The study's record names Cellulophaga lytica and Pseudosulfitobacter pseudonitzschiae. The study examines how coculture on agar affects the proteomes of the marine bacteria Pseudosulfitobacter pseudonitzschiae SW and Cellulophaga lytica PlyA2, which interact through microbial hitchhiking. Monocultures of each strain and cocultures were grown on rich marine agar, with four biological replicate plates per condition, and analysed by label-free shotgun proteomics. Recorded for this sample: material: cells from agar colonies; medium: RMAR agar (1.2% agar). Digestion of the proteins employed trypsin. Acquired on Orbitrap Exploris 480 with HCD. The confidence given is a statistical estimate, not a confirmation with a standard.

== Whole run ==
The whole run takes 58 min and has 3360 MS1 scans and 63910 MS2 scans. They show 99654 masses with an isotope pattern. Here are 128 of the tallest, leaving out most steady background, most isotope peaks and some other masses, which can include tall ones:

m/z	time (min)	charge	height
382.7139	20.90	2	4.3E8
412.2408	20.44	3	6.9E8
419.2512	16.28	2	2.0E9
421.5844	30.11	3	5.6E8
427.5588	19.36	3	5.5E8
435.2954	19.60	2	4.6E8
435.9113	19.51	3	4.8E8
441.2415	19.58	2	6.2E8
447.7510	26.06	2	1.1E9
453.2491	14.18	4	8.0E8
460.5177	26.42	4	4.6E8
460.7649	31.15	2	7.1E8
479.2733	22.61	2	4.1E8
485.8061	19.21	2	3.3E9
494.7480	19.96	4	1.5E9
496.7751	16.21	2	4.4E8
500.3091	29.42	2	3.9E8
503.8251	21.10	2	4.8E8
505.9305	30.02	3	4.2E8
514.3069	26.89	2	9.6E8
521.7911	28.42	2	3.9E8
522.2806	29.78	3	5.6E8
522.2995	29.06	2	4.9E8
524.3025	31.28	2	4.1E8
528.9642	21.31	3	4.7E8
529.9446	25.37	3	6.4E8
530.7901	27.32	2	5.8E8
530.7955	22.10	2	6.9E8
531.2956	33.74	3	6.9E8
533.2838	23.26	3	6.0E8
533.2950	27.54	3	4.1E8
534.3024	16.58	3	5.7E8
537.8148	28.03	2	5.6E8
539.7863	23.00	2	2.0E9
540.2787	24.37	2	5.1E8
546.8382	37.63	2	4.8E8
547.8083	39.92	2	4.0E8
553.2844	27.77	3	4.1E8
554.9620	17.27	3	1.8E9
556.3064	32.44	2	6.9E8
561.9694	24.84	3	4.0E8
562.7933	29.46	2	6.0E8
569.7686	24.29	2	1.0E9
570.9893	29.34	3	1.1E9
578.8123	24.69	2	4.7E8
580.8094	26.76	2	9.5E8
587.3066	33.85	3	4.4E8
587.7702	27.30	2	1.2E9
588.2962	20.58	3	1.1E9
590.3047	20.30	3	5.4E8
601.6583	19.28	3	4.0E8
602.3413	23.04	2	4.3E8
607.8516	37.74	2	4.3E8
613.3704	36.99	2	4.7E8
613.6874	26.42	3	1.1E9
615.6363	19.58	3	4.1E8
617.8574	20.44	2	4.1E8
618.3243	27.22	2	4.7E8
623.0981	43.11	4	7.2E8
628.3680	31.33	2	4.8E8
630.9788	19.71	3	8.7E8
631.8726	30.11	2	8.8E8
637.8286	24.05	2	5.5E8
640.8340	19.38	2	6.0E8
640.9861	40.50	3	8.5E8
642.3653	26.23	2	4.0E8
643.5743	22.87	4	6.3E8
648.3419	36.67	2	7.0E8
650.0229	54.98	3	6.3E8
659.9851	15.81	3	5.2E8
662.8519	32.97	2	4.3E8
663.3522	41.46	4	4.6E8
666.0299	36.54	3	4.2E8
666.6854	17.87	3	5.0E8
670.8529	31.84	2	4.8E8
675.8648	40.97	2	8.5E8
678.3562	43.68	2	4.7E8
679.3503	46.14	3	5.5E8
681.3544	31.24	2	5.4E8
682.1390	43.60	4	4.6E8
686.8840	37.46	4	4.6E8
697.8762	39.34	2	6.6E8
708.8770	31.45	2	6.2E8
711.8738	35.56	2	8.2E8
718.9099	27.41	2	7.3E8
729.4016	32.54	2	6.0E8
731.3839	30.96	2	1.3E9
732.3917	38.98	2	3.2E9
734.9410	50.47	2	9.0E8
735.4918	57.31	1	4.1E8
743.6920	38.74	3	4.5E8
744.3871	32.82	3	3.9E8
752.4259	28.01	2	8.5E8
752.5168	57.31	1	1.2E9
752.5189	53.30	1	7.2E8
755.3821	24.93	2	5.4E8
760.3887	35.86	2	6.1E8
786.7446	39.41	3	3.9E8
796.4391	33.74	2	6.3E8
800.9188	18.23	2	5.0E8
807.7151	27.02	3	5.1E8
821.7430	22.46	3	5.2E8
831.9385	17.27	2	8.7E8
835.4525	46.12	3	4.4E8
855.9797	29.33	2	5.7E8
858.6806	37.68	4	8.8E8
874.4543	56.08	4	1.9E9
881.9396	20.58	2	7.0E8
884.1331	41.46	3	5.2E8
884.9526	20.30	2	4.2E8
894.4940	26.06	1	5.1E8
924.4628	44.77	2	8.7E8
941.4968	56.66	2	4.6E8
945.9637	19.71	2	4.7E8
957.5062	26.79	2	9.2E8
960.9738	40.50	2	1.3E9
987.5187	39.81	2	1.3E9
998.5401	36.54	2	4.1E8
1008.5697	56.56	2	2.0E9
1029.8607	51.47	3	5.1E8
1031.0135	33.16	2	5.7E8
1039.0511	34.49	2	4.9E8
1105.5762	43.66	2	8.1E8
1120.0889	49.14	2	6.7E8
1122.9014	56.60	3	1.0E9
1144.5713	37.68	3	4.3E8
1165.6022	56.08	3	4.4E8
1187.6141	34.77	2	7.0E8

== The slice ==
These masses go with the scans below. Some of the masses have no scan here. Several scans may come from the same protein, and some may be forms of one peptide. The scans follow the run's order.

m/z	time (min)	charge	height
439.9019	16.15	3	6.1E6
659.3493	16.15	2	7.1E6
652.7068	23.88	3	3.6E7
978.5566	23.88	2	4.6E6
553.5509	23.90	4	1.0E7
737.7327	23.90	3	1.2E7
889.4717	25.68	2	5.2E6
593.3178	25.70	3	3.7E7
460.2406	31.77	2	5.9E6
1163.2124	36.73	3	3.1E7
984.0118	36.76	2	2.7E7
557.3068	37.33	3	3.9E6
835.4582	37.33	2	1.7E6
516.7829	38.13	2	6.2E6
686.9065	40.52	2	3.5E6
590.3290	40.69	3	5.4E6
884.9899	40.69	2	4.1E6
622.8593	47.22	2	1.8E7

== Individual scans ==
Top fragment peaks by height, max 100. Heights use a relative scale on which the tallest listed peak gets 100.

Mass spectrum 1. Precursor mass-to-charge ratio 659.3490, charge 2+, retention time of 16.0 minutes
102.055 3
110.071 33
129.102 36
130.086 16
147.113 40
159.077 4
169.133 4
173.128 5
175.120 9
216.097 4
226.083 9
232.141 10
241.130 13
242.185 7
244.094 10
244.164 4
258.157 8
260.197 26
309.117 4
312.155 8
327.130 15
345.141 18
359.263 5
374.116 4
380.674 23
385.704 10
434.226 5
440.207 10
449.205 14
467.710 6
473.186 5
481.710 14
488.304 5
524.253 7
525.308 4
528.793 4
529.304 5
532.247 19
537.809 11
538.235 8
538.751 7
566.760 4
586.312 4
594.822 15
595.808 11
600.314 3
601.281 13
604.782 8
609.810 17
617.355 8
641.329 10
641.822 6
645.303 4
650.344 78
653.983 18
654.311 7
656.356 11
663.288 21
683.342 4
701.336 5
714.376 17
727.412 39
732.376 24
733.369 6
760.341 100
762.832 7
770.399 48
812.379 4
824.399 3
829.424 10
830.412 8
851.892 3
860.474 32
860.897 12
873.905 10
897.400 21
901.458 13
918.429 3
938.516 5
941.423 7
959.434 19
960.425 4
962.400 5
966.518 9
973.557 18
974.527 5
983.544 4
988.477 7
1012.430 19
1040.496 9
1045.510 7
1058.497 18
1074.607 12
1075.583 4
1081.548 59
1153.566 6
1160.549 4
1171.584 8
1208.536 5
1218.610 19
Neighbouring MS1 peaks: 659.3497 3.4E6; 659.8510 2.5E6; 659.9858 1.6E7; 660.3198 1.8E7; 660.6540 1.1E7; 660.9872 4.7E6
Peaks accounted for: 102.055 (a1); 129.102 (y1-H2O); 130.086 (y1-NH3); 147.113 (y1); 216.097 (a2); 226.083 (b2-H2O); 242.185 (y2-H2O); 244.094 (b2); 260.197 (y2); 327.130 (b3-H2O); 345.141 (b3); 359.263 (y3); 440.207 (b4-H2O); 473.186 (int(DEEV)); 488.304 (y4); 528.793 (y9-H2O++); 537.809 (y9++); 586.312 (b5); 594.822 (y10++); 600.314 (y5-NH3); 617.355 (y5); 650.344 (precursor-H2O++); 683.342 (b6-H2O); 701.336 (b6); 714.376 (y6-H2O); 732.376 (y6); 812.379 (b7-H2O); 860.474 (y7); 941.423 (b8-H2O); 959.434 (b8); 973.557 (y8); 1040.496 (b9-H2O); 1058.497 (b9); 1074.607 (y9); 1153.566 (b10-H2O); 1171.584 (b10)
Sequence: ENTLKDEEVIK - 0.99
Probable co-eluting peptide: TRPVAMNPVDHPMGGGEGR [z=3] - 175.120 (y1); 232.141 (y2); 258.157 (b2); 532.247 (y6); 656.356 (b6); 663.288 (y7); 760.341 (y8); 770.399 (b7); 897.400 (y9); 966.518 (b9); 1012.430 (y10); 1081.548 (b10); 1218.610 (b11)

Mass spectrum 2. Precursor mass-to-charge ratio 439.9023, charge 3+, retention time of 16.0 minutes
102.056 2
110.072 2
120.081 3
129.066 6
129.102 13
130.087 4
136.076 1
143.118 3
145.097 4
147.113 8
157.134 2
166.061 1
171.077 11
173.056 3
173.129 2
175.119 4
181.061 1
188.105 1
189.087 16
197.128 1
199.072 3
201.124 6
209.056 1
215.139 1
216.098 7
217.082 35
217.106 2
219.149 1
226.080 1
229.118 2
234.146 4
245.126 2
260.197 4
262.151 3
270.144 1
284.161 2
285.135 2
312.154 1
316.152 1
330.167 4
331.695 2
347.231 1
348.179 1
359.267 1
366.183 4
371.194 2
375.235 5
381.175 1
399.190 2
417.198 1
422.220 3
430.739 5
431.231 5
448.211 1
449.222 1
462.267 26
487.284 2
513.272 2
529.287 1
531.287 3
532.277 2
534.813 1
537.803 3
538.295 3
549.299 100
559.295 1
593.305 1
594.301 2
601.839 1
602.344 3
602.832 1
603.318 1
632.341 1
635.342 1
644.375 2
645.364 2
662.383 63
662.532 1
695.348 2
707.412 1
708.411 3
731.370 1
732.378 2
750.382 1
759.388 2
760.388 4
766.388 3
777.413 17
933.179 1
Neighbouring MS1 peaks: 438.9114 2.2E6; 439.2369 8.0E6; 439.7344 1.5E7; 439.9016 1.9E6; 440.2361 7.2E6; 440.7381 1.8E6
The same neutral mass as scan 1, at another charge and at about the same time. Recurring here: scan 1's y1, y2, y3, y6 and y9++.
Peaks accounted for: 102.056 (a1); 129.102 (y1-H2O); 130.087 (y1-NH3); 147.113 (y1); 216.098 (a2); 226.080 (b2-H2O); 260.197 (y2); 359.267 (y3); 422.220 (y7-NH3++); 430.739 (y7++); 487.284 (y8++); 529.287 (y9-NH3++); 537.803 (y9++); 732.378 (y6)
Sequence: ENTLKDEEVIK - 0.90
Probable co-eluting peptide: TDISSLSR [z=2] - 175.119 (y1); 217.082 (b2); 262.151 (y2); 330.167 (b3); 375.235 (y3); 417.198 (b4); 462.267 (y4); 549.299 (y5); 662.383 (y6); 777.413 (y7)

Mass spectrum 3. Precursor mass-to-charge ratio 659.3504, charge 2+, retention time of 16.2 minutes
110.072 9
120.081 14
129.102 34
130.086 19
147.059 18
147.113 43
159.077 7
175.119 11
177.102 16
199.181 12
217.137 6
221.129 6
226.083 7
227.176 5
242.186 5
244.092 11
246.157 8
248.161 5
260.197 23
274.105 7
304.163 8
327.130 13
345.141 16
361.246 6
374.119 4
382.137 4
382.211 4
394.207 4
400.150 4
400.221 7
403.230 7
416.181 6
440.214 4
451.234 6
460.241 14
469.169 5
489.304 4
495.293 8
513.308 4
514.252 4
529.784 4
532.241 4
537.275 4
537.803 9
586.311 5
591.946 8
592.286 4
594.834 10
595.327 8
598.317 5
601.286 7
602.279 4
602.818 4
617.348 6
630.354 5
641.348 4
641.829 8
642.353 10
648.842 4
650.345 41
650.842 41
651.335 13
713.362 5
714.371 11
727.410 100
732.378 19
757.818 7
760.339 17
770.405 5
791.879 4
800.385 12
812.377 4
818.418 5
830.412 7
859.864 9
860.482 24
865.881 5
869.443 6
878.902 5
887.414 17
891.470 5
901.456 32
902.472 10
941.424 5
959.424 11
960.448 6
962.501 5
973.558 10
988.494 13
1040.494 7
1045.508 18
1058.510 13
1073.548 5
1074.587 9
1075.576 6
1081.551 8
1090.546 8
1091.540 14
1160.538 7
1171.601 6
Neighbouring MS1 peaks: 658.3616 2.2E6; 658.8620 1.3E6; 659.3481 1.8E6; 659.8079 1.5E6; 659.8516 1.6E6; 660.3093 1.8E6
The same neutral mass as scan 2, in a different charge state and at about the same time. Recurring here: that scan's y1, y2, y6 and y9++.
Peaks accounted for: 129.102 (y1-H2O); 130.086 (y1-NH3); 147.113 (y1); 226.083 (b2-H2O); 242.186 (y2-H2O); 244.092 (b2); 260.197 (y2); 327.130 (b3-H2O); 345.141 (b3); 374.119 (int(DEE)); 440.214 (b4-H2O); 537.803 (y9++); 586.311 (b5); 594.834 (y10++); 617.348 (y5); 650.345 (precursor-H2O++); 650.842 (precursor-NH3++); 714.371 (y6-H2O); 732.378 (y6); 812.377 (b7-H2O); 860.482 (y7); 941.424 (b8-H2O); 959.424 (b8); 973.558 (y8); 1040.494 (b9-H2O); 1058.510 (b9); 1074.587 (y9); 1171.601 (b10)
Sequence: ENTLKDEEVIK - 0.99

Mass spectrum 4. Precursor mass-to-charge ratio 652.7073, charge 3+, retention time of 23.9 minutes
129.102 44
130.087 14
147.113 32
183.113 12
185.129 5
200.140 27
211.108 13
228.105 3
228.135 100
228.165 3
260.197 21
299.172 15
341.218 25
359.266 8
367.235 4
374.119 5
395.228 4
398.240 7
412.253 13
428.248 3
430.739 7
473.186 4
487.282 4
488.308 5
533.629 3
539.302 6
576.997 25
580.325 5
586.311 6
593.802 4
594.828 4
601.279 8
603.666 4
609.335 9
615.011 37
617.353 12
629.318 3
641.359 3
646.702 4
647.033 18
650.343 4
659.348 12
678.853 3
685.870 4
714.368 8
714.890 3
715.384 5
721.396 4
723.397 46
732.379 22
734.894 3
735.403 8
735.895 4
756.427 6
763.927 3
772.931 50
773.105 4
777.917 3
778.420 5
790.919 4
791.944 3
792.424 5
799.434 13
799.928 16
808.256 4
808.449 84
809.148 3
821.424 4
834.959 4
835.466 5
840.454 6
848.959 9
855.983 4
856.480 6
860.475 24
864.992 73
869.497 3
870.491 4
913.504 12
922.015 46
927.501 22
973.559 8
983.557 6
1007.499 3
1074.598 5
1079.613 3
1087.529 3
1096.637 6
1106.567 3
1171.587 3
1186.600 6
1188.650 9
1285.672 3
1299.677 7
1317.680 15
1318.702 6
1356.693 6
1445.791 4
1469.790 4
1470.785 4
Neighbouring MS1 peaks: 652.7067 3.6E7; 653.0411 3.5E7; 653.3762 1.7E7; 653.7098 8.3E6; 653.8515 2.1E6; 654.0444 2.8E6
Against scan 3, this peptide measures about 638.41 Da heavier. Shared peaks include that scan's y1, y2, y5, y6, y7, y8, y9 and y10++. Moved by the same mass: scan 3's b3 to 983.557 (b9 here).
Peaks accounted for: 129.102 (y1-H2O); 130.087 (y1-NH3); 147.113 (y1); 185.129 (int(LA)); 200.140 (a2); 211.108 (b2-NH3); 228.135 (b2); 260.197 (y2); 299.172 (int(NLA)); 341.218 (b3); 359.266 (y3); 374.119 (int(DEE)); 395.228 (b4-NH3); 398.240 (int(NLAV)); 412.253 (b4); 428.248 (int(AVKE)); 430.739 (y7++); 473.186 (int(DEEV)); 487.282 (y8++); 488.308 (y4); 539.302 (y14+++); 576.997 (y15+++); 586.311 (y10-NH3++); 594.828 (y10++); 615.011 (y16+++); 617.353 (y5); 646.702 (precursor-H2O+++); 647.033 (precursor-NH3+++); 650.343 (y11-H2O++); 659.348 (y11++); 714.368 (y6-H2O); 714.890 (y12-NH3++); 723.397 (y12++); 732.379 (y6); 763.927 (y13-H2O++); 772.931 (y13++); 790.919 (b14-NH3++); 799.434 (b14++); 799.928 (y14-NH3++); 808.449 (y14++); 840.454 (b15-NH3++); 848.959 (b15++); 855.983 (y15-H2O++); 856.480 (y15-NH3++); 860.475 (y7); 864.992 (y15++); 913.504 (y16-NH3++); 922.015 (y16++); 973.559 (y8); 983.557 (b9); 1074.598 (y9); 1079.613 (b10-NH3); 1096.637 (b10); 1188.650 (y10); 1299.677 (y11-H2O); 1317.680 (y11); 1445.791 (y12)
Sequence: INLAVKENTLKDEEVIK - 0.99

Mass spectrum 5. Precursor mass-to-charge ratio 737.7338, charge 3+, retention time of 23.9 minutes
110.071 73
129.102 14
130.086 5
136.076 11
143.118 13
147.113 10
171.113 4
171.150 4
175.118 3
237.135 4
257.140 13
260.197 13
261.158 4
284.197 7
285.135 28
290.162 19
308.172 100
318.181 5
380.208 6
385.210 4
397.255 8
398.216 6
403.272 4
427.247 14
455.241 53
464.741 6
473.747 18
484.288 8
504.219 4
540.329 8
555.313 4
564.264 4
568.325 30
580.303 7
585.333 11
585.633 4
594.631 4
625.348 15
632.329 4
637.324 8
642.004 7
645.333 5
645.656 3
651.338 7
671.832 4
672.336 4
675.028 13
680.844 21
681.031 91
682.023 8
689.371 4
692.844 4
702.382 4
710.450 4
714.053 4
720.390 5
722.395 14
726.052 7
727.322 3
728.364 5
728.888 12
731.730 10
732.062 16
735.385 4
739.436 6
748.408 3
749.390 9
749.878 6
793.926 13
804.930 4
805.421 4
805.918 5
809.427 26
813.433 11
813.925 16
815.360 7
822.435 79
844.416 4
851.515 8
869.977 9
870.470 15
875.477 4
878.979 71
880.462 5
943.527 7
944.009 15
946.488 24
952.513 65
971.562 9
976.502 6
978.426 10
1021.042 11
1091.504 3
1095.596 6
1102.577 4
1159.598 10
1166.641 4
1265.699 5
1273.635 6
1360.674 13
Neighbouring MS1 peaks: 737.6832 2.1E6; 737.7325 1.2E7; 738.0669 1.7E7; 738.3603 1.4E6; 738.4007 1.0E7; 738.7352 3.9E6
Peaks accounted for: 110.071 (Imm-H); 129.102 (y1-H2O); 130.086 (y1-NH3); 143.118 (a2); 147.113 (y1); 171.113 (b2); 237.135 (int(VH)); 257.140 (int(HF-CO)); 260.197 (y2); 261.158 (int(FL)); 284.197 (int(LGL)); 285.135 (int(HF)); 290.162 (b3-H2O); 308.172 (b3); 318.181 (int(FLG)); 397.255 (y3); 398.216 (int(HFL)); 427.247 (a4); 455.241 (b4); 464.741 (y8-H2O++); 473.747 (y8++); 484.288 (y4); 540.329 (a5); 555.313 (b11++); 568.325 (b5); 580.303 (y11++); 585.333 (y5); 625.348 (b6); 637.324 (y12++); 671.832 (y13-H2O++); 672.336 (y13-H2O++ iso1); 680.844 (y13++); 681.031 (y19+++); 714.053 (y20+++); 722.395 (y6); 731.730 (precursor-H2O+++); 732.062 (precursor-NH3+++); 793.926 (y15++); 804.930 (b16-H2O++); 805.421 (b16-NH3++); 805.918 (b16-NH3++ iso1); 809.427 (y7); 813.433 (y16-H2O++); 813.925 (b16++); 822.435 (y16++); 851.515 (b8); 869.977 (y17-H2O++); 870.470 (y17-NH3++); 878.979 (y17++); 946.488 (y8); 952.513 (y18++); 976.502 (b19++); 1021.042 (y19++); 1102.577 (y10); 1159.598 (y11); 1166.641 (b12); 1265.699 (b13); 1273.635 (y12); 1360.674 (y13)
Sequence: AVHFLGLLSNGGVHSHTSHLK - 0.99

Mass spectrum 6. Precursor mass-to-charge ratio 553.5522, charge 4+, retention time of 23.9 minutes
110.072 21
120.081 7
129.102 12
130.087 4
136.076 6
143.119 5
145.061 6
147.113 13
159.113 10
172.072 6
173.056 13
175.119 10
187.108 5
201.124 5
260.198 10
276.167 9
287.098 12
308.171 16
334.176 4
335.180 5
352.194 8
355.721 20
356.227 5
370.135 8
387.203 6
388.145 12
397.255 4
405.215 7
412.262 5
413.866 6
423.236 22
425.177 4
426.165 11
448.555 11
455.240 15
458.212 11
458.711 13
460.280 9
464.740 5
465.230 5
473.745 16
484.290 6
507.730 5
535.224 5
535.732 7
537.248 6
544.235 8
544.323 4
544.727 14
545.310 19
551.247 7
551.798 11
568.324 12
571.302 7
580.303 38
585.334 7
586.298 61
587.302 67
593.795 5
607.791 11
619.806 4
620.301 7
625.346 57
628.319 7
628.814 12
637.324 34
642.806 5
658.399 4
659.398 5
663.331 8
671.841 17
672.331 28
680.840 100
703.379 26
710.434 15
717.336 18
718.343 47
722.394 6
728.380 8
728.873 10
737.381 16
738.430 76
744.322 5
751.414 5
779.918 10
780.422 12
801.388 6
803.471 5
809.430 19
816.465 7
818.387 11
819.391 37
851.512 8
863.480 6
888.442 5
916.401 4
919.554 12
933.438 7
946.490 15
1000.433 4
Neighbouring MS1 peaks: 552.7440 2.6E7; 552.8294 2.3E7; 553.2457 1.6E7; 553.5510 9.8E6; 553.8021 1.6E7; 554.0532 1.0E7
Same neutral mass as scan 5, at another charge and at about the same time. Recurring here: that scan's y5, y6, y7, y8, y8++, y11++, y12++ and y13++.
Peaks accounted for: 110.072 (Imm-H); 120.081 (Imm-F); 129.102 (y1-H2O); 130.087 (y1-NH3); 143.119 (a2); 147.113 (y1); 172.072 (int(NG)); 201.124 (int(LS)); 260.198 (y2); 308.171 (b3); 387.203 (y11+++); 397.255 (y3); 405.215 (y7++); 455.240 (b4); 464.740 (y8-H2O++); 465.230 (y8-NH3++); 473.745 (y8++); 484.290 (y4); 568.324 (b5); 571.302 (y11-H2O++); 580.303 (y11++); 585.334 (y5); 625.346 (b6); 628.319 (y12-H2O++); 628.814 (y12-NH3++); 637.324 (y12++); 671.841 (y13-H2O++); 672.331 (y13-NH3++); 680.840 (y13++); 710.434 (a7); 722.394 (y6); 728.380 (y14-H2O++); 728.873 (y14-NH3++); 737.381 (y14++); 738.430 (b7); 809.430 (y7); 851.512 (b8); 946.490 (y8)
Sequence: AVHFLGLLSNGGVHSHTSHLK - 0.99
Probable co-eluting peptide: DGNTMYFTR [z=2] - 173.056 (b2); 175.119 (y1); 276.167 (y2); 287.098 (b3); 388.145 (b4); 423.236 (y3); 586.298 (y4); 717.336 (y5); 818.387 (y6)

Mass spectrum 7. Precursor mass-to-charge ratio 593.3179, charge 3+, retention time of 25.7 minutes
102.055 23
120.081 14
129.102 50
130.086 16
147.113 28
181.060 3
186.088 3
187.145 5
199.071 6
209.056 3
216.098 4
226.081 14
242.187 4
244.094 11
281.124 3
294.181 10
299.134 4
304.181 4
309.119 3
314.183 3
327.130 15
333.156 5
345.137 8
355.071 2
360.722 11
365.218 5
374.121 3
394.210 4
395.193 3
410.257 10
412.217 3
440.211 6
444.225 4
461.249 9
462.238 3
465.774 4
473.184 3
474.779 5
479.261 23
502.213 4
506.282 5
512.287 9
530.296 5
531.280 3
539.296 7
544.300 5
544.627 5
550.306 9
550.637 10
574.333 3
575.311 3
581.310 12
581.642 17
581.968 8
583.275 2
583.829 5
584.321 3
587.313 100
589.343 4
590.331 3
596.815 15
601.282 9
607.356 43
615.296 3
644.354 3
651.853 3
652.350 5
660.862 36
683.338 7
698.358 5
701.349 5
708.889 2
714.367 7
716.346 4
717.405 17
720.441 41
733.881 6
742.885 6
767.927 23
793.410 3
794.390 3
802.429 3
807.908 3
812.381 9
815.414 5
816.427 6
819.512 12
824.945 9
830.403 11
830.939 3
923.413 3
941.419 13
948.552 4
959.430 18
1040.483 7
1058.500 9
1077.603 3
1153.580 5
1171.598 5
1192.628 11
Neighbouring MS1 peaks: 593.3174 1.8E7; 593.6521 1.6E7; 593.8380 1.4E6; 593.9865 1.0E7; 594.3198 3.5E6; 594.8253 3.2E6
Relative to scan 3, this peptide measures about 460.25 Da heavier. Recurring here: that scan's b2, b3, b8, b9, b10 and y1. Shifted by that mass, divided by the ion's charge: scan 3's y2 to 720.441 (y6 here), y5 to 1077.603 (y9 here), y6 to 1192.628 (y10 here), y9++ to 767.927 (y13++ here), y10++ to 824.945 (y14++ here).
Peaks accounted for: 102.055 (a1); 120.081 (Imm-F); 129.102 (y1-H2O); 130.086 (y1-NH3); 147.113 (y1); 186.088 (int(NA)); 216.098 (a2); 226.081 (b2-H2O); 242.187 (int(LK)); 244.094 (b2); 294.181 (y2); 304.181 (y5++); 314.183 (int(KNA)); 327.130 (b3-H2O); 333.156 (int(NAF)); 345.137 (b3); 360.722 (y6++); 365.218 (y3); 374.121 (int(DEE)); 410.257 (y7++); 440.211 (b4-H2O); 461.249 (y4-H2O); 462.238 (y4-NH3); 465.774 (y8-H2O++); 474.779 (y8++); 479.261 (y4); 502.213 (int(KDEE)); 512.287 (y13+++); 530.296 (y9-H2O++); 539.296 (y9++); 550.306 (y14+++); 550.637 (y14+++ iso1); 587.313 (precursor-H2O+++); 590.331 (y5-NH3); 596.815 (y10++); 607.356 (y5); 651.853 (y11-H2O++); 652.350 (y11-NH3++); 660.862 (y11++); 683.338 (b6-H2O); 698.358 (b12-H2O++); 701.349 (b6); 708.889 (y12-NH3++); 717.405 (y12++); 720.441 (y6); 733.881 (b13-H2O++); 742.885 (b13++); 767.927 (y13++); 807.908 (b14-NH3++); 812.381 (b7-H2O); 816.427 (b14++); 819.512 (y7); 824.945 (y14++); 941.419 (b8-H2O); 948.552 (y8); 959.430 (b8); 1040.483 (b9-H2O); 1058.500 (b9); 1077.603 (y9); 1153.580 (b10-H2O); 1171.598 (b10); 1192.628 (y10)
Sequence: ENTLKDEEVIKNAFK - 0.99

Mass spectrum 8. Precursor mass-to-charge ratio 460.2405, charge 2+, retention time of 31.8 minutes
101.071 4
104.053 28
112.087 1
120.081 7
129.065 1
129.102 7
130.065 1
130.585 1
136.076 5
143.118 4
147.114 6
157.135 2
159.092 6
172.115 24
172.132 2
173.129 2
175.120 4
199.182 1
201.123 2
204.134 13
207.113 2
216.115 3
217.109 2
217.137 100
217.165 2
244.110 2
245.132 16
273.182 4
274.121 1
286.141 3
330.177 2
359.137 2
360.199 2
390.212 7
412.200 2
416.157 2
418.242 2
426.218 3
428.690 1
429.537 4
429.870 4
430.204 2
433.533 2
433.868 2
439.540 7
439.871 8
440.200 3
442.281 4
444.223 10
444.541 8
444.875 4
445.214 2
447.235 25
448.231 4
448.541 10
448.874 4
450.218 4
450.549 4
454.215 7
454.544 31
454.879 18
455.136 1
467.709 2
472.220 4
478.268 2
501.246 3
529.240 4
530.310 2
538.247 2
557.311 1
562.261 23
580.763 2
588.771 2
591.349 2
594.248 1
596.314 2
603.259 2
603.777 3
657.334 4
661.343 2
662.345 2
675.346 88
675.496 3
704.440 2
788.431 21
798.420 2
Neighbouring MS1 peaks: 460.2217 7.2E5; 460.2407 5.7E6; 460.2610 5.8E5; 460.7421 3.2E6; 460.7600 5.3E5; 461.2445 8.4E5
Peaks accounted for: 104.053 (Imm-M); 129.102 (y1-H2O); 147.114 (y1); 159.092 (Imm-W); 204.134 (y2); 216.115 (int(GW-CO)); 217.137 (a2); 244.110 (int(GW)); 245.132 (b2); 286.141 (int(LDG)); 359.137 (int(DGW)); 390.212 (y3); 416.157 (int(DGWG)); 430.204 (y4-NH3); 447.235 (y4); 472.220 (int(LDGW)); 562.261 (y5); 657.334 (y6-H2O); 675.346 (y6); 788.431 (y7)
Sequence: MILDGWGK - 0.99

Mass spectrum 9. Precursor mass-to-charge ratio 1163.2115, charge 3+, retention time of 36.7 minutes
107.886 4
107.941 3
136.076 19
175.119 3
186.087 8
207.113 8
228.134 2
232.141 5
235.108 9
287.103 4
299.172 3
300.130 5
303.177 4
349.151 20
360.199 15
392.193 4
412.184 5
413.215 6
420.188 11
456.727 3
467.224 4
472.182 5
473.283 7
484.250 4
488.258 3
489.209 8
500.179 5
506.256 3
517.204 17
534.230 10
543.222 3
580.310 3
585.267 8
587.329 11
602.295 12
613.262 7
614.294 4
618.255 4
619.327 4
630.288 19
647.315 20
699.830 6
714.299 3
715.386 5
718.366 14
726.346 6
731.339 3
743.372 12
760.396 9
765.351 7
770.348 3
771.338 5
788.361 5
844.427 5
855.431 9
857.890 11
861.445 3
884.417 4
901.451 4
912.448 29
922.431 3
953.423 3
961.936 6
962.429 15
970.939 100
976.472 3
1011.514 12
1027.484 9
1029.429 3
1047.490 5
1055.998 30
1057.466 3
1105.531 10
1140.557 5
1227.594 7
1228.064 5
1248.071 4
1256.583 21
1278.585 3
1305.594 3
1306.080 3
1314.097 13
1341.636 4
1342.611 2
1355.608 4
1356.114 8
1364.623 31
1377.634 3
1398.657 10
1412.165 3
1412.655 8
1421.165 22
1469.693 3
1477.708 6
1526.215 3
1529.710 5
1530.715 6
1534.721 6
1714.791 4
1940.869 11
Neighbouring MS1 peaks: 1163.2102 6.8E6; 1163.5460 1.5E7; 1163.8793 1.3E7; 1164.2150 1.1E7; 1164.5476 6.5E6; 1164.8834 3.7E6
Peaks accounted for: 136.076 (Imm-Y); 175.119 (y1); 186.087 (int(AN)); 207.113 (a2); 228.134 (int(NL)); 232.141 (y2); 235.108 (b2); 299.172 (int(ANL)); 300.130 (int(NAN)); 303.177 (y3); 349.151 (b3); 360.199 (y4); 392.193 (a4); 412.184 (int(PEGQ)); 413.215 (int(NANL)); 420.188 (b4); 456.727 (y9++); 473.283 (y5); 506.256 (y10++); 517.204 (b5-NH3); 534.230 (b5); 543.222 (int(PEGQM)); 587.329 (y6); 614.294 (y12++); 630.288 (b6-NH3); 647.315 (b6); 699.830 (y14++); 718.366 (y7); 743.372 (b7-NH3); 760.396 (b7); 765.351 (y15++); 844.427 (b8-NH3); 855.431 (y8); 857.890 (y17++); 861.445 (b8); 912.448 (y9); 961.936 (y19-H2O++); 962.429 (y19-NH3++); 970.939 (y19++); 976.472 (b9); 1011.514 (y10); 1027.484 (y20++); 1047.490 (y21-NH3++); 1055.998 (y21++); 1105.531 (y22++); 1140.557 (y11); 1227.594 (y12); 1228.064 (y24++); 1248.071 (y25-NH3++); 1256.583 (y25++); 1278.585 (b12); 1305.594 (y26-NH3++); 1314.097 (y26++); 1341.636 (y13); 1355.608 (y27-H2O++); 1356.114 (y27-NH3++); 1364.623 (y27++); 1377.634 (b13); 1398.657 (y14); 1412.165 (y28-H2O++); 1412.655 (y28-NH3++); 1421.165 (y28++); 1477.708 (y29++); 1526.215 (y30-NH3++); 1529.710 (y15); 1530.715 (b15-NH3); 1534.721 (y30++); 1714.791 (y17); 1940.869 (y19)
Sequence: YANANLLTDGMNVGLPEGQMGNSEVGHMNLGAGR - 0.99

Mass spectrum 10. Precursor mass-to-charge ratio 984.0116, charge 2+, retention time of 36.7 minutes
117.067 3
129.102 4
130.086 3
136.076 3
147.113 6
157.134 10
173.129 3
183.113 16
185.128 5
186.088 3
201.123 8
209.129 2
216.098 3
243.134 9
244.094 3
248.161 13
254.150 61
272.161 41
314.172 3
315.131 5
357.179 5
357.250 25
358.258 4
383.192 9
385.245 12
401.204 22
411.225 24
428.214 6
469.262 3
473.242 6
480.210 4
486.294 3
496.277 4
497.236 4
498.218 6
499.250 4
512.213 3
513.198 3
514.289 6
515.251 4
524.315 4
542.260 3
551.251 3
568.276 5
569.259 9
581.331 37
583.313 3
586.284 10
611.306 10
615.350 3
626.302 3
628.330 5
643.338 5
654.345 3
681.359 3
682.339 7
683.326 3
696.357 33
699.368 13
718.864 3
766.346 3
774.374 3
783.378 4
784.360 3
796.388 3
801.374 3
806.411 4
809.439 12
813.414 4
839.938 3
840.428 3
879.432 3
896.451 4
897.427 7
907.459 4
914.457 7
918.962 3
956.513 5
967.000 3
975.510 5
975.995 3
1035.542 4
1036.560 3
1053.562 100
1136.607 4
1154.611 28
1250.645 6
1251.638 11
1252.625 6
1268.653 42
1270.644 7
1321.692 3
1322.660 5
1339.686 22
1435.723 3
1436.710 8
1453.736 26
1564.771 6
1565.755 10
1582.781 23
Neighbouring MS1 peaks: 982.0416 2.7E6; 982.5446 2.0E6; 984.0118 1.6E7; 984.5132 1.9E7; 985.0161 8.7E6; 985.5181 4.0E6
Peaks accounted for: 129.102 (y1-H2O); 130.086 (y1-NH3); 136.076 (Imm-Y); 147.113 (y1); 157.134 (int(AI-CO)); 173.129 (a2); 183.113 (b2-H2O); 185.128 (int(AI)); 186.088 (int(NA)); 201.123 (b2); 216.098 (int(NT)); 243.134 (int(IE)); 244.094 (int(EN)); 248.161 (y2); 254.150 (b3-H2O); 272.161 (b3); 314.172 (int(AIE)); 315.131 (int(ENA)); 357.179 (int(IEN)); 357.250 (a4); 385.245 (b4); 401.204 (int(SAIE)); 411.225 (y3); 428.214 (int(AIEN)); 473.242 (int(PFID)); 486.294 (a5); 496.277 (b5-H2O); 514.289 (b5); 581.331 (y5); 611.306 (b6-NH3); 628.330 (b6); 681.359 (b7-H2O); 682.339 (b7-NH3); 696.357 (y6); 699.368 (b7); 718.864 (y13-NH3++); 783.378 (y14-NH3++); 796.388 (b8-NH3); 809.439 (y7); 813.414 (b8); 896.451 (b9-H2O); 897.427 (b9-NH3); 914.457 (b9); 918.962 (y17-NH3++); 956.513 (y8); 1053.562 (y9); 1136.607 (y10-H2O); 1154.611 (y10); 1250.645 (y11-H2O); 1251.638 (y11-NH3); 1268.653 (y11); 1321.692 (y12-H2O); 1322.660 (y12-NH3); 1339.686 (y12); 1435.723 (y13-H2O); 1436.710 (y13-NH3); 1453.736 (y13); 1564.771 (y14-H2O); 1565.755 (y14-NH3); 1582.781 (y14)
Sequence: ISAIENANTPFIDGLYTK - 0.99

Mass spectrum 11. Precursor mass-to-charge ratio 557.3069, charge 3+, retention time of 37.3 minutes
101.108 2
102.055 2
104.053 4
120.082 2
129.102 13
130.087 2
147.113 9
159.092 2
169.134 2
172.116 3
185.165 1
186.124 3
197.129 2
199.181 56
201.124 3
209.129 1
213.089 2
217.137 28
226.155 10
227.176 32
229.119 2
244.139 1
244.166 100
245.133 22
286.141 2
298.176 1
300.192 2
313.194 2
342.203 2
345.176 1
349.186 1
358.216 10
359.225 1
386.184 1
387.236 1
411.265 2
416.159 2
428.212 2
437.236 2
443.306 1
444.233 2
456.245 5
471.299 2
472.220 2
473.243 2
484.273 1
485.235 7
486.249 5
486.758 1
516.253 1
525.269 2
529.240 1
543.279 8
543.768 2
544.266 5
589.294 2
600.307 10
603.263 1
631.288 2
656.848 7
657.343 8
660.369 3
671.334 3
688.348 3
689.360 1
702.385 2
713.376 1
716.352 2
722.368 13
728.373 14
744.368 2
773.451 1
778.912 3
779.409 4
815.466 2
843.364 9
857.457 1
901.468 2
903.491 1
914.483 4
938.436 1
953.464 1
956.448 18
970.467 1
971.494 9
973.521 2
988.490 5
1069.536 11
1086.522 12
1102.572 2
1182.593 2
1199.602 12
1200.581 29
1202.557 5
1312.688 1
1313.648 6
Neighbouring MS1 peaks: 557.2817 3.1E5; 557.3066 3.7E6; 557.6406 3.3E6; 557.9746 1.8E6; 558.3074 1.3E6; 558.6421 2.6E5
Peaks accounted for: 101.108 (Imm-K); 104.053 (Imm-M); 129.102 (y1-H2O); 130.087 (y1-NH3); 147.113 (y1); 159.092 (Imm-W); 186.124 (int(GK)); 199.181 (a2); 201.124 (int(LD-CO)); 213.089 (int(PD)); 217.137 (int(LM-CO)); 226.155 (y2-H2O); 227.176 (b2); 229.119 (int(LD)); 244.166 (y2); 245.133 (int(LM)); 286.141 (int(LDG)); 342.203 (int(ILD)); 358.216 (b3); 416.159 (int(DGWG)); 428.212 (int(KSPD)); 443.306 (a4); 456.245 (y4); 471.299 (b4); 472.220 (int(LDGW)); 473.243 (int(MILD)); 486.249 (y9++); 525.269 (y5-H2O); 543.279 (y5); 543.768 (y10++); 600.307 (y11++); 656.848 (y12++); 722.368 (y13++); 778.912 (y14++); 779.409 (y14++ iso1); 971.494 (y9); 1086.522 (y10); 1199.602 (y11); 1312.688 (y12)
Sequence: ILMILDGWGKSPDPK - 0.99

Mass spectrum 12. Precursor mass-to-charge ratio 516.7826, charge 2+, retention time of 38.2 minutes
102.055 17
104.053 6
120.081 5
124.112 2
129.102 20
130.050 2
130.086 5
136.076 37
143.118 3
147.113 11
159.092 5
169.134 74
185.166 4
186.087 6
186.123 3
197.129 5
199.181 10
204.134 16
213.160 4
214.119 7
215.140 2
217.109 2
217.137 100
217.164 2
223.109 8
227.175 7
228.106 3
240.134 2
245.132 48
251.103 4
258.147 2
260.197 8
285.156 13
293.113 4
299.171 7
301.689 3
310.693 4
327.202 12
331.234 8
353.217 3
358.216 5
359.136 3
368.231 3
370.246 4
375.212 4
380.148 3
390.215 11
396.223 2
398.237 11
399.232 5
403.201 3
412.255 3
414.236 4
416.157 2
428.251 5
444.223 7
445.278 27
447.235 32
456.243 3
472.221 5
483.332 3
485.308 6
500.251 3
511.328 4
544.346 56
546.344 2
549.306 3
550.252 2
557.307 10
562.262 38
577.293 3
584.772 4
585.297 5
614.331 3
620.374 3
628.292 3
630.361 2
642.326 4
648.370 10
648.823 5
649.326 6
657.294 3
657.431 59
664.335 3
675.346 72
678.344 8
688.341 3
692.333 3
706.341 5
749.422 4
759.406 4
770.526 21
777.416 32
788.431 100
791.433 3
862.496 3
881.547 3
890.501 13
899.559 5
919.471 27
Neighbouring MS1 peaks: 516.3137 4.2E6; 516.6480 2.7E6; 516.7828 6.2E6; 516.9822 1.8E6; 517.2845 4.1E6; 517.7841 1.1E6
Compared with scan 8, the neutral mass is about 113.08 Da heavier. The peaks in common include scan 8's y1, y2, y3, y4, y5, y6 and y7. Moved by the same mass: that scan's b2 to 358.216 (b3 here).
Peaks accounted for: 104.053 (Imm-M); 129.102 (y1-H2O); 130.086 (y1-NH3); 147.113 (y1); 159.092 (Imm-W); 186.123 (y2-H2O); 199.181 (int(IL-CO)); 204.134 (y2); 217.137 (a2); 227.175 (int(IL)); 245.132 (b2); 358.216 (b3); 359.136 (int(DGW)); 390.215 (y3); 416.157 (int(DGWG)); 447.235 (y4); 472.221 (int(LDGW)); 562.262 (y5); 675.346 (y6); 788.431 (y7); 919.471 (y8)
Sequence: LMILDGWGK - 0.99

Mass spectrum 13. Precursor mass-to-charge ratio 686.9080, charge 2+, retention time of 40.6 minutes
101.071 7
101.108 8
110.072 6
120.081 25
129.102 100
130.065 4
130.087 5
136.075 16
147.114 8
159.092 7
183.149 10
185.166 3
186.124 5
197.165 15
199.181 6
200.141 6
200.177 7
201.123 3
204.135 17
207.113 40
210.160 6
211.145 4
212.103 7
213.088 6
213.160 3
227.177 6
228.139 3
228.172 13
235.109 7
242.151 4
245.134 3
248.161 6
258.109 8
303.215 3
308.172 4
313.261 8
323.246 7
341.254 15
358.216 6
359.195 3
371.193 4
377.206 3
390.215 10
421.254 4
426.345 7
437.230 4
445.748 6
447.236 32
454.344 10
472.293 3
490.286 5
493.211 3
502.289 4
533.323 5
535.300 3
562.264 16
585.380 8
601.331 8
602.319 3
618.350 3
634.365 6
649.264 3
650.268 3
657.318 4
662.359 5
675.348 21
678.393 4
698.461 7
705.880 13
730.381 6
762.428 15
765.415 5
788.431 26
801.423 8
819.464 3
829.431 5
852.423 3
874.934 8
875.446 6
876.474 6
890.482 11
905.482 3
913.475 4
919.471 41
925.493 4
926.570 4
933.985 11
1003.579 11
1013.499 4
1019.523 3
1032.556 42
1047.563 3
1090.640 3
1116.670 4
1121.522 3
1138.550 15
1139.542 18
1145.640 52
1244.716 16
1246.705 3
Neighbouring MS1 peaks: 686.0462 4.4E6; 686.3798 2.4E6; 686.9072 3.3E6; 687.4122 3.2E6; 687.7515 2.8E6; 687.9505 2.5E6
Compared with scan 12, the neutral mass is about 340.25 Da heavier. Recurring here: that scan's y1, y2, y3, y4, y5, y6, y7 and y8. Moved by the same mass: that scan's b2 to 585.380 (b5 here), b3 to 698.461 (b6 here).
Peaks accounted for: 101.108 (a1); 129.102 (y1-H2O); 130.087 (y1-NH3); 147.114 (y1); 159.092 (Imm-W); 185.166 (int(VI-CO)); 186.124 (y2-H2O); 199.181 (int(IL-CO)); 200.177 (a2); 204.135 (y2); 210.160 (b2-H2O); 211.145 (b2-NH3); 213.160 (int(VI)); 227.177 (int(IL)); 228.172 (b2); 245.134 (int(LM)); 313.261 (a3); 323.246 (b3-H2O); 341.254 (b3); 358.216 (int(ILM)); 390.215 (y3); 426.345 (a4); 447.236 (y4); 454.344 (b4); 562.264 (y5); 585.380 (b5); 675.348 (y6); 678.393 (precursor-NH3++); 698.461 (b6); 788.431 (y7); 919.471 (y8); 926.570 (b8); 1032.556 (y9); 1145.640 (y10); 1244.716 (y11)
Sequence: KVILMILDGWGK - 0.99

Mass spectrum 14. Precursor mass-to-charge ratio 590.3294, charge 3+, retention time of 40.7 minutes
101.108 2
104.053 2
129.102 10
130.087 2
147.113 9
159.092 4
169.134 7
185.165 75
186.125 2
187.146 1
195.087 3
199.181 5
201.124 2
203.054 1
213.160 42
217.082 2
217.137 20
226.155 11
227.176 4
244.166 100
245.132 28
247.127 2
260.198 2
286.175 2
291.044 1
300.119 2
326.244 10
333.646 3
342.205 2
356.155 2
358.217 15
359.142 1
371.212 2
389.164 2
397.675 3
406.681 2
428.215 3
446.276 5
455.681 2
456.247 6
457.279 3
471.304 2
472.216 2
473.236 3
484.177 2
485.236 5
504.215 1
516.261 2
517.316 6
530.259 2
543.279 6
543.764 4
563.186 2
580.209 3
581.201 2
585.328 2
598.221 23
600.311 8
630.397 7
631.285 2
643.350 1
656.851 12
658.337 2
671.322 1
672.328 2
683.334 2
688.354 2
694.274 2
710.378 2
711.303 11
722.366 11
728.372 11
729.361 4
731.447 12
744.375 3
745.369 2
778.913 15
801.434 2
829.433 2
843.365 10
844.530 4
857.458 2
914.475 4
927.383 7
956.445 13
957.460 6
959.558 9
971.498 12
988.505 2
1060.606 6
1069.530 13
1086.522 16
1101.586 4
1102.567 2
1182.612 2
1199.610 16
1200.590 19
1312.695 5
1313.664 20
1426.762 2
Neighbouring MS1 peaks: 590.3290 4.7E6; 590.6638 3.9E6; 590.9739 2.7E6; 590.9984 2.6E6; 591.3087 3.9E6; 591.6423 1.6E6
Relative to scan 11, the neutral mass is about 99.07 Da heavier. The peaks in common include scan 11's y10, y10++, y11, y11++, y12, y12++, y13++ and y14++. Shifted by that mass: that scan's b2 to 326.244 (b3 here), b3 to 457.279 (b4 here).
Peaks accounted for: 101.108 (Imm-K); 104.053 (Imm-M); 129.102 (y1-H2O); 130.087 (y1-NH3); 147.113 (y1); 159.092 (Imm-W); 185.165 (a2); 186.125 (int(GK)); 199.181 (int(IL-CO)); 213.160 (b2); 217.137 (int(LM-CO)); 226.155 (y2-H2O); 227.176 (int(IL)); 244.166 (y2); 245.132 (int(LM)); 300.119 (int(SPD)); 326.244 (b3); 342.205 (int(ILD)); 358.217 (int(ILM)); 428.215 (int(KSPD)); 456.247 (y4); 457.279 (b4); 471.304 (int(ILMI)); 543.279 (y5); 543.764 (y10++); 600.311 (y11++); 656.851 (y12++); 710.378 (y7-H2O); 722.366 (y13++); 778.913 (y14++); 914.475 (y8); 971.498 (y9); 1086.522 (y10); 1199.610 (y11); 1312.695 (y12)
Sequence: VILMILDGWGKSPDPK - 0.99
Probable co-eluting peptide: GHSSDNITDLTIAWLK [z=3] - 195.087 (b2); 260.198 (y2); 446.276 (y3); 484.177 (b5); 517.316 (y4); 598.221 (b6); 630.397 (y5); 711.303 (b7); 731.447 (y6); 844.530 (y7); 927.383 (b9); 959.558 (y8); 1060.606 (y9)

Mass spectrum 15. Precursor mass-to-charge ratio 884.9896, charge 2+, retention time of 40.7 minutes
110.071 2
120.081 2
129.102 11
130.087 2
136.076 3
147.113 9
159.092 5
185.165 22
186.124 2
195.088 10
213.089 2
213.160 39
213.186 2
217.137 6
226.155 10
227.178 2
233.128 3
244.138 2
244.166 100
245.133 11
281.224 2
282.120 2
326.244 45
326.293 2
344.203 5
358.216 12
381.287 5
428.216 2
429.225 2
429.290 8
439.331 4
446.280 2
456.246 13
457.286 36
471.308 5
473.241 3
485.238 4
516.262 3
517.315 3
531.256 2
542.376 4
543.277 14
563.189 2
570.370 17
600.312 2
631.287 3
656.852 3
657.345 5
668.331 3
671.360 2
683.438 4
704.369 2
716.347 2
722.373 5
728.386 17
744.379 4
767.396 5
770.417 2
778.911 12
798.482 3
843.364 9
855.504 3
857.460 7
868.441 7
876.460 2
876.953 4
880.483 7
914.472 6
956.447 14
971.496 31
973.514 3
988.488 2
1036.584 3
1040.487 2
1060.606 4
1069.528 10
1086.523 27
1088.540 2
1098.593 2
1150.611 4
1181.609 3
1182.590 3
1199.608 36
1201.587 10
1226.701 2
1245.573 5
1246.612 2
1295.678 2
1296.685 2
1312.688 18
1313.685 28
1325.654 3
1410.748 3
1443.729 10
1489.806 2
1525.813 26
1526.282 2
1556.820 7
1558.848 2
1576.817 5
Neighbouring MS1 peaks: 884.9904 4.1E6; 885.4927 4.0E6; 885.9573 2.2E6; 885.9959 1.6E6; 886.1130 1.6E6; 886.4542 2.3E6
Same neutral mass as scan 14, at another charge and at about the same time. Shared peaks include scan 14's y9, y10, y11, y11++, y12, y12++, y13++ and y14++.
Peaks accounted for: 129.102 (y1-H2O); 130.087 (y1-NH3); 147.113 (y1); 159.092 (Imm-W); 185.165 (a2); 186.124 (int(GK)); 213.089 (int(PD)); 213.160 (b2); 217.137 (int(LM-CO)); 226.155 (y2-H2O); 227.178 (int(IL)); 244.166 (y2); 245.133 (int(LM)); 326.244 (b3); 358.216 (int(ILM)); 428.216 (int(KSPD)); 429.225 (int(GWGK)); 429.290 (a4); 456.246 (y4); 457.286 (b4); 473.241 (int(MILD)); 542.376 (a5); 543.277 (y5); 570.370 (b5); 600.312 (y11++); 656.852 (y12++); 722.373 (y13++); 728.386 (y7); 778.911 (y14++); 798.482 (b7); 855.504 (b8); 914.472 (y8); 971.496 (y9); 1086.523 (y10); 1098.593 (b10); 1181.609 (y11-H2O); 1182.590 (y11-NH3); 1199.608 (y11); 1226.701 (b11); 1295.678 (y12-NH3); 1296.685 (y12-NH3 iso1); 1312.688 (y12); 1313.685 (y12 iso1); 1443.729 (y13); 1525.813 (b14); 1556.820 (y14)
Sequence: VILMILDGWGKSPDPK - 0.99
Probable co-eluting peptide: GHSSDNITDLTIAWLK [z=2] - 195.088 (b2); 282.120 (b3); 446.280 (y3); 517.315 (y4); 1060.606 (y9); 1576.817 (y14)

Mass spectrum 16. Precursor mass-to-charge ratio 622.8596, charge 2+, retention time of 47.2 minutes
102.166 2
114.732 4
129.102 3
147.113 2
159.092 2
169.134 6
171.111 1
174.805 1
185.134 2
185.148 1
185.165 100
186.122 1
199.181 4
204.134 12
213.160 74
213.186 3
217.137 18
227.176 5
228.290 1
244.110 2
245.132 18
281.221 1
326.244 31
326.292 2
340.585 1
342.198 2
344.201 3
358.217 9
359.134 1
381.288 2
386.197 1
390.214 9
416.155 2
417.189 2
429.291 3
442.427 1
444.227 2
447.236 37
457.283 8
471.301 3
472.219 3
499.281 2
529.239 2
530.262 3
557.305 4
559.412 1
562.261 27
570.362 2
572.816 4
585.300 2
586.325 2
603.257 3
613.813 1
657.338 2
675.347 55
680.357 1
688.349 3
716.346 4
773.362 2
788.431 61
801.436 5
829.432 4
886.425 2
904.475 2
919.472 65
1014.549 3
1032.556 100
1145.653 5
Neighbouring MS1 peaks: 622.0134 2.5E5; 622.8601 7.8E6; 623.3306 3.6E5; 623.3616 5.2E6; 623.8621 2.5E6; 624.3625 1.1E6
Relative to scan 13, the neutral mass is about 128.10 Da lighter. Recurring here: scan 13's y2, y3, y4, y5, y6, y7, y8 and y9. Shifted by that mass: scan 13's b3 to 213.160 (b2 here), b4 to 326.244 (b3 here), b5 to 457.283 (b4 here).
Peaks accounted for: 129.102 (y1-H2O); 147.113 (y1); 159.092 (Imm-W); 185.165 (a2); 186.122 (y2-H2O); 199.181 (int(IL-CO)); 204.134 (y2); 213.160 (b2); 217.137 (int(LM-CO)); 227.176 (int(IL)); 244.110 (int(GW)); 245.132 (int(LM)); 326.244 (b3); 358.217 (int(ILM)); 359.134 (int(DGW)); 390.214 (y3); 416.155 (int(DGWG)); 429.291 (a4); 447.236 (y4); 457.283 (b4); 471.301 (int(ILMI)); 472.219 (int(LDGW)); 562.261 (y5); 657.338 (y6-H2O); 675.347 (y6); 788.431 (y7); 919.472 (y8); 1014.549 (y9-H2O); 1032.556 (y9)
Sequence: VILMILDGWGK - 0.99

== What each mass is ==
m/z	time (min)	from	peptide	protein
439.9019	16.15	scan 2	ENTLKDEEVIK	gpmI
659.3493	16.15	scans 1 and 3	ENTLKDEEVIK	gpmI
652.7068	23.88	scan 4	INLAVKENTLKDEEVIK	gpmI
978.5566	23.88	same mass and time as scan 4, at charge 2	INLAVKENTLKDEEVIK	gpmI
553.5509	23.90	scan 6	AVHFLGLLSNGGVHSHTSHLK	gpmI
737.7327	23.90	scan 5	AVHFLGLLSNGGVHSHTSHLK	gpmI
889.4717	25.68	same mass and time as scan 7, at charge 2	ENTLKDEEVIKNAFK	gpmI
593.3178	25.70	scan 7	ENTLKDEEVIKNAFK	gpmI
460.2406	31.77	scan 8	MILDGWGK	gpmI
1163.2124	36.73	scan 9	YANANLLTDGMNVGLPEGQMGNSEVGHMNLGAGR	gpmI
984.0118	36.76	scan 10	ISAIENANTPFIDGLYTK	gpmI
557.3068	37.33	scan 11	ILMILDGWGKSPDPK	gpmI
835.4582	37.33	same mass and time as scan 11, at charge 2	ILMILDGWGKSPDPK	gpmI
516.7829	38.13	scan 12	LMILDGWGK	gpmI
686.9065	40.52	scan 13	KVILMILDGWGK	gpmI
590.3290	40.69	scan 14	VILMILDGWGKSPDPK	gpmI
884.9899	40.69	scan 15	VILMILDGWGKSPDPK	gpmI
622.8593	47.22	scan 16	VILMILDGWGK	gpmI

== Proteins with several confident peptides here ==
- Scans 1, 2, 3, 4, 5, 6, 7, 8, 9, 10, 11, 12, 13, 14, 15 and 16: 12 peptides of 2,3-bisphosphoglycerate-independent phosphoglycerate mutase (gpmI, F0RAR1). These scans cover residues 4-72, 81-101 and 109-129 of its 505 residues.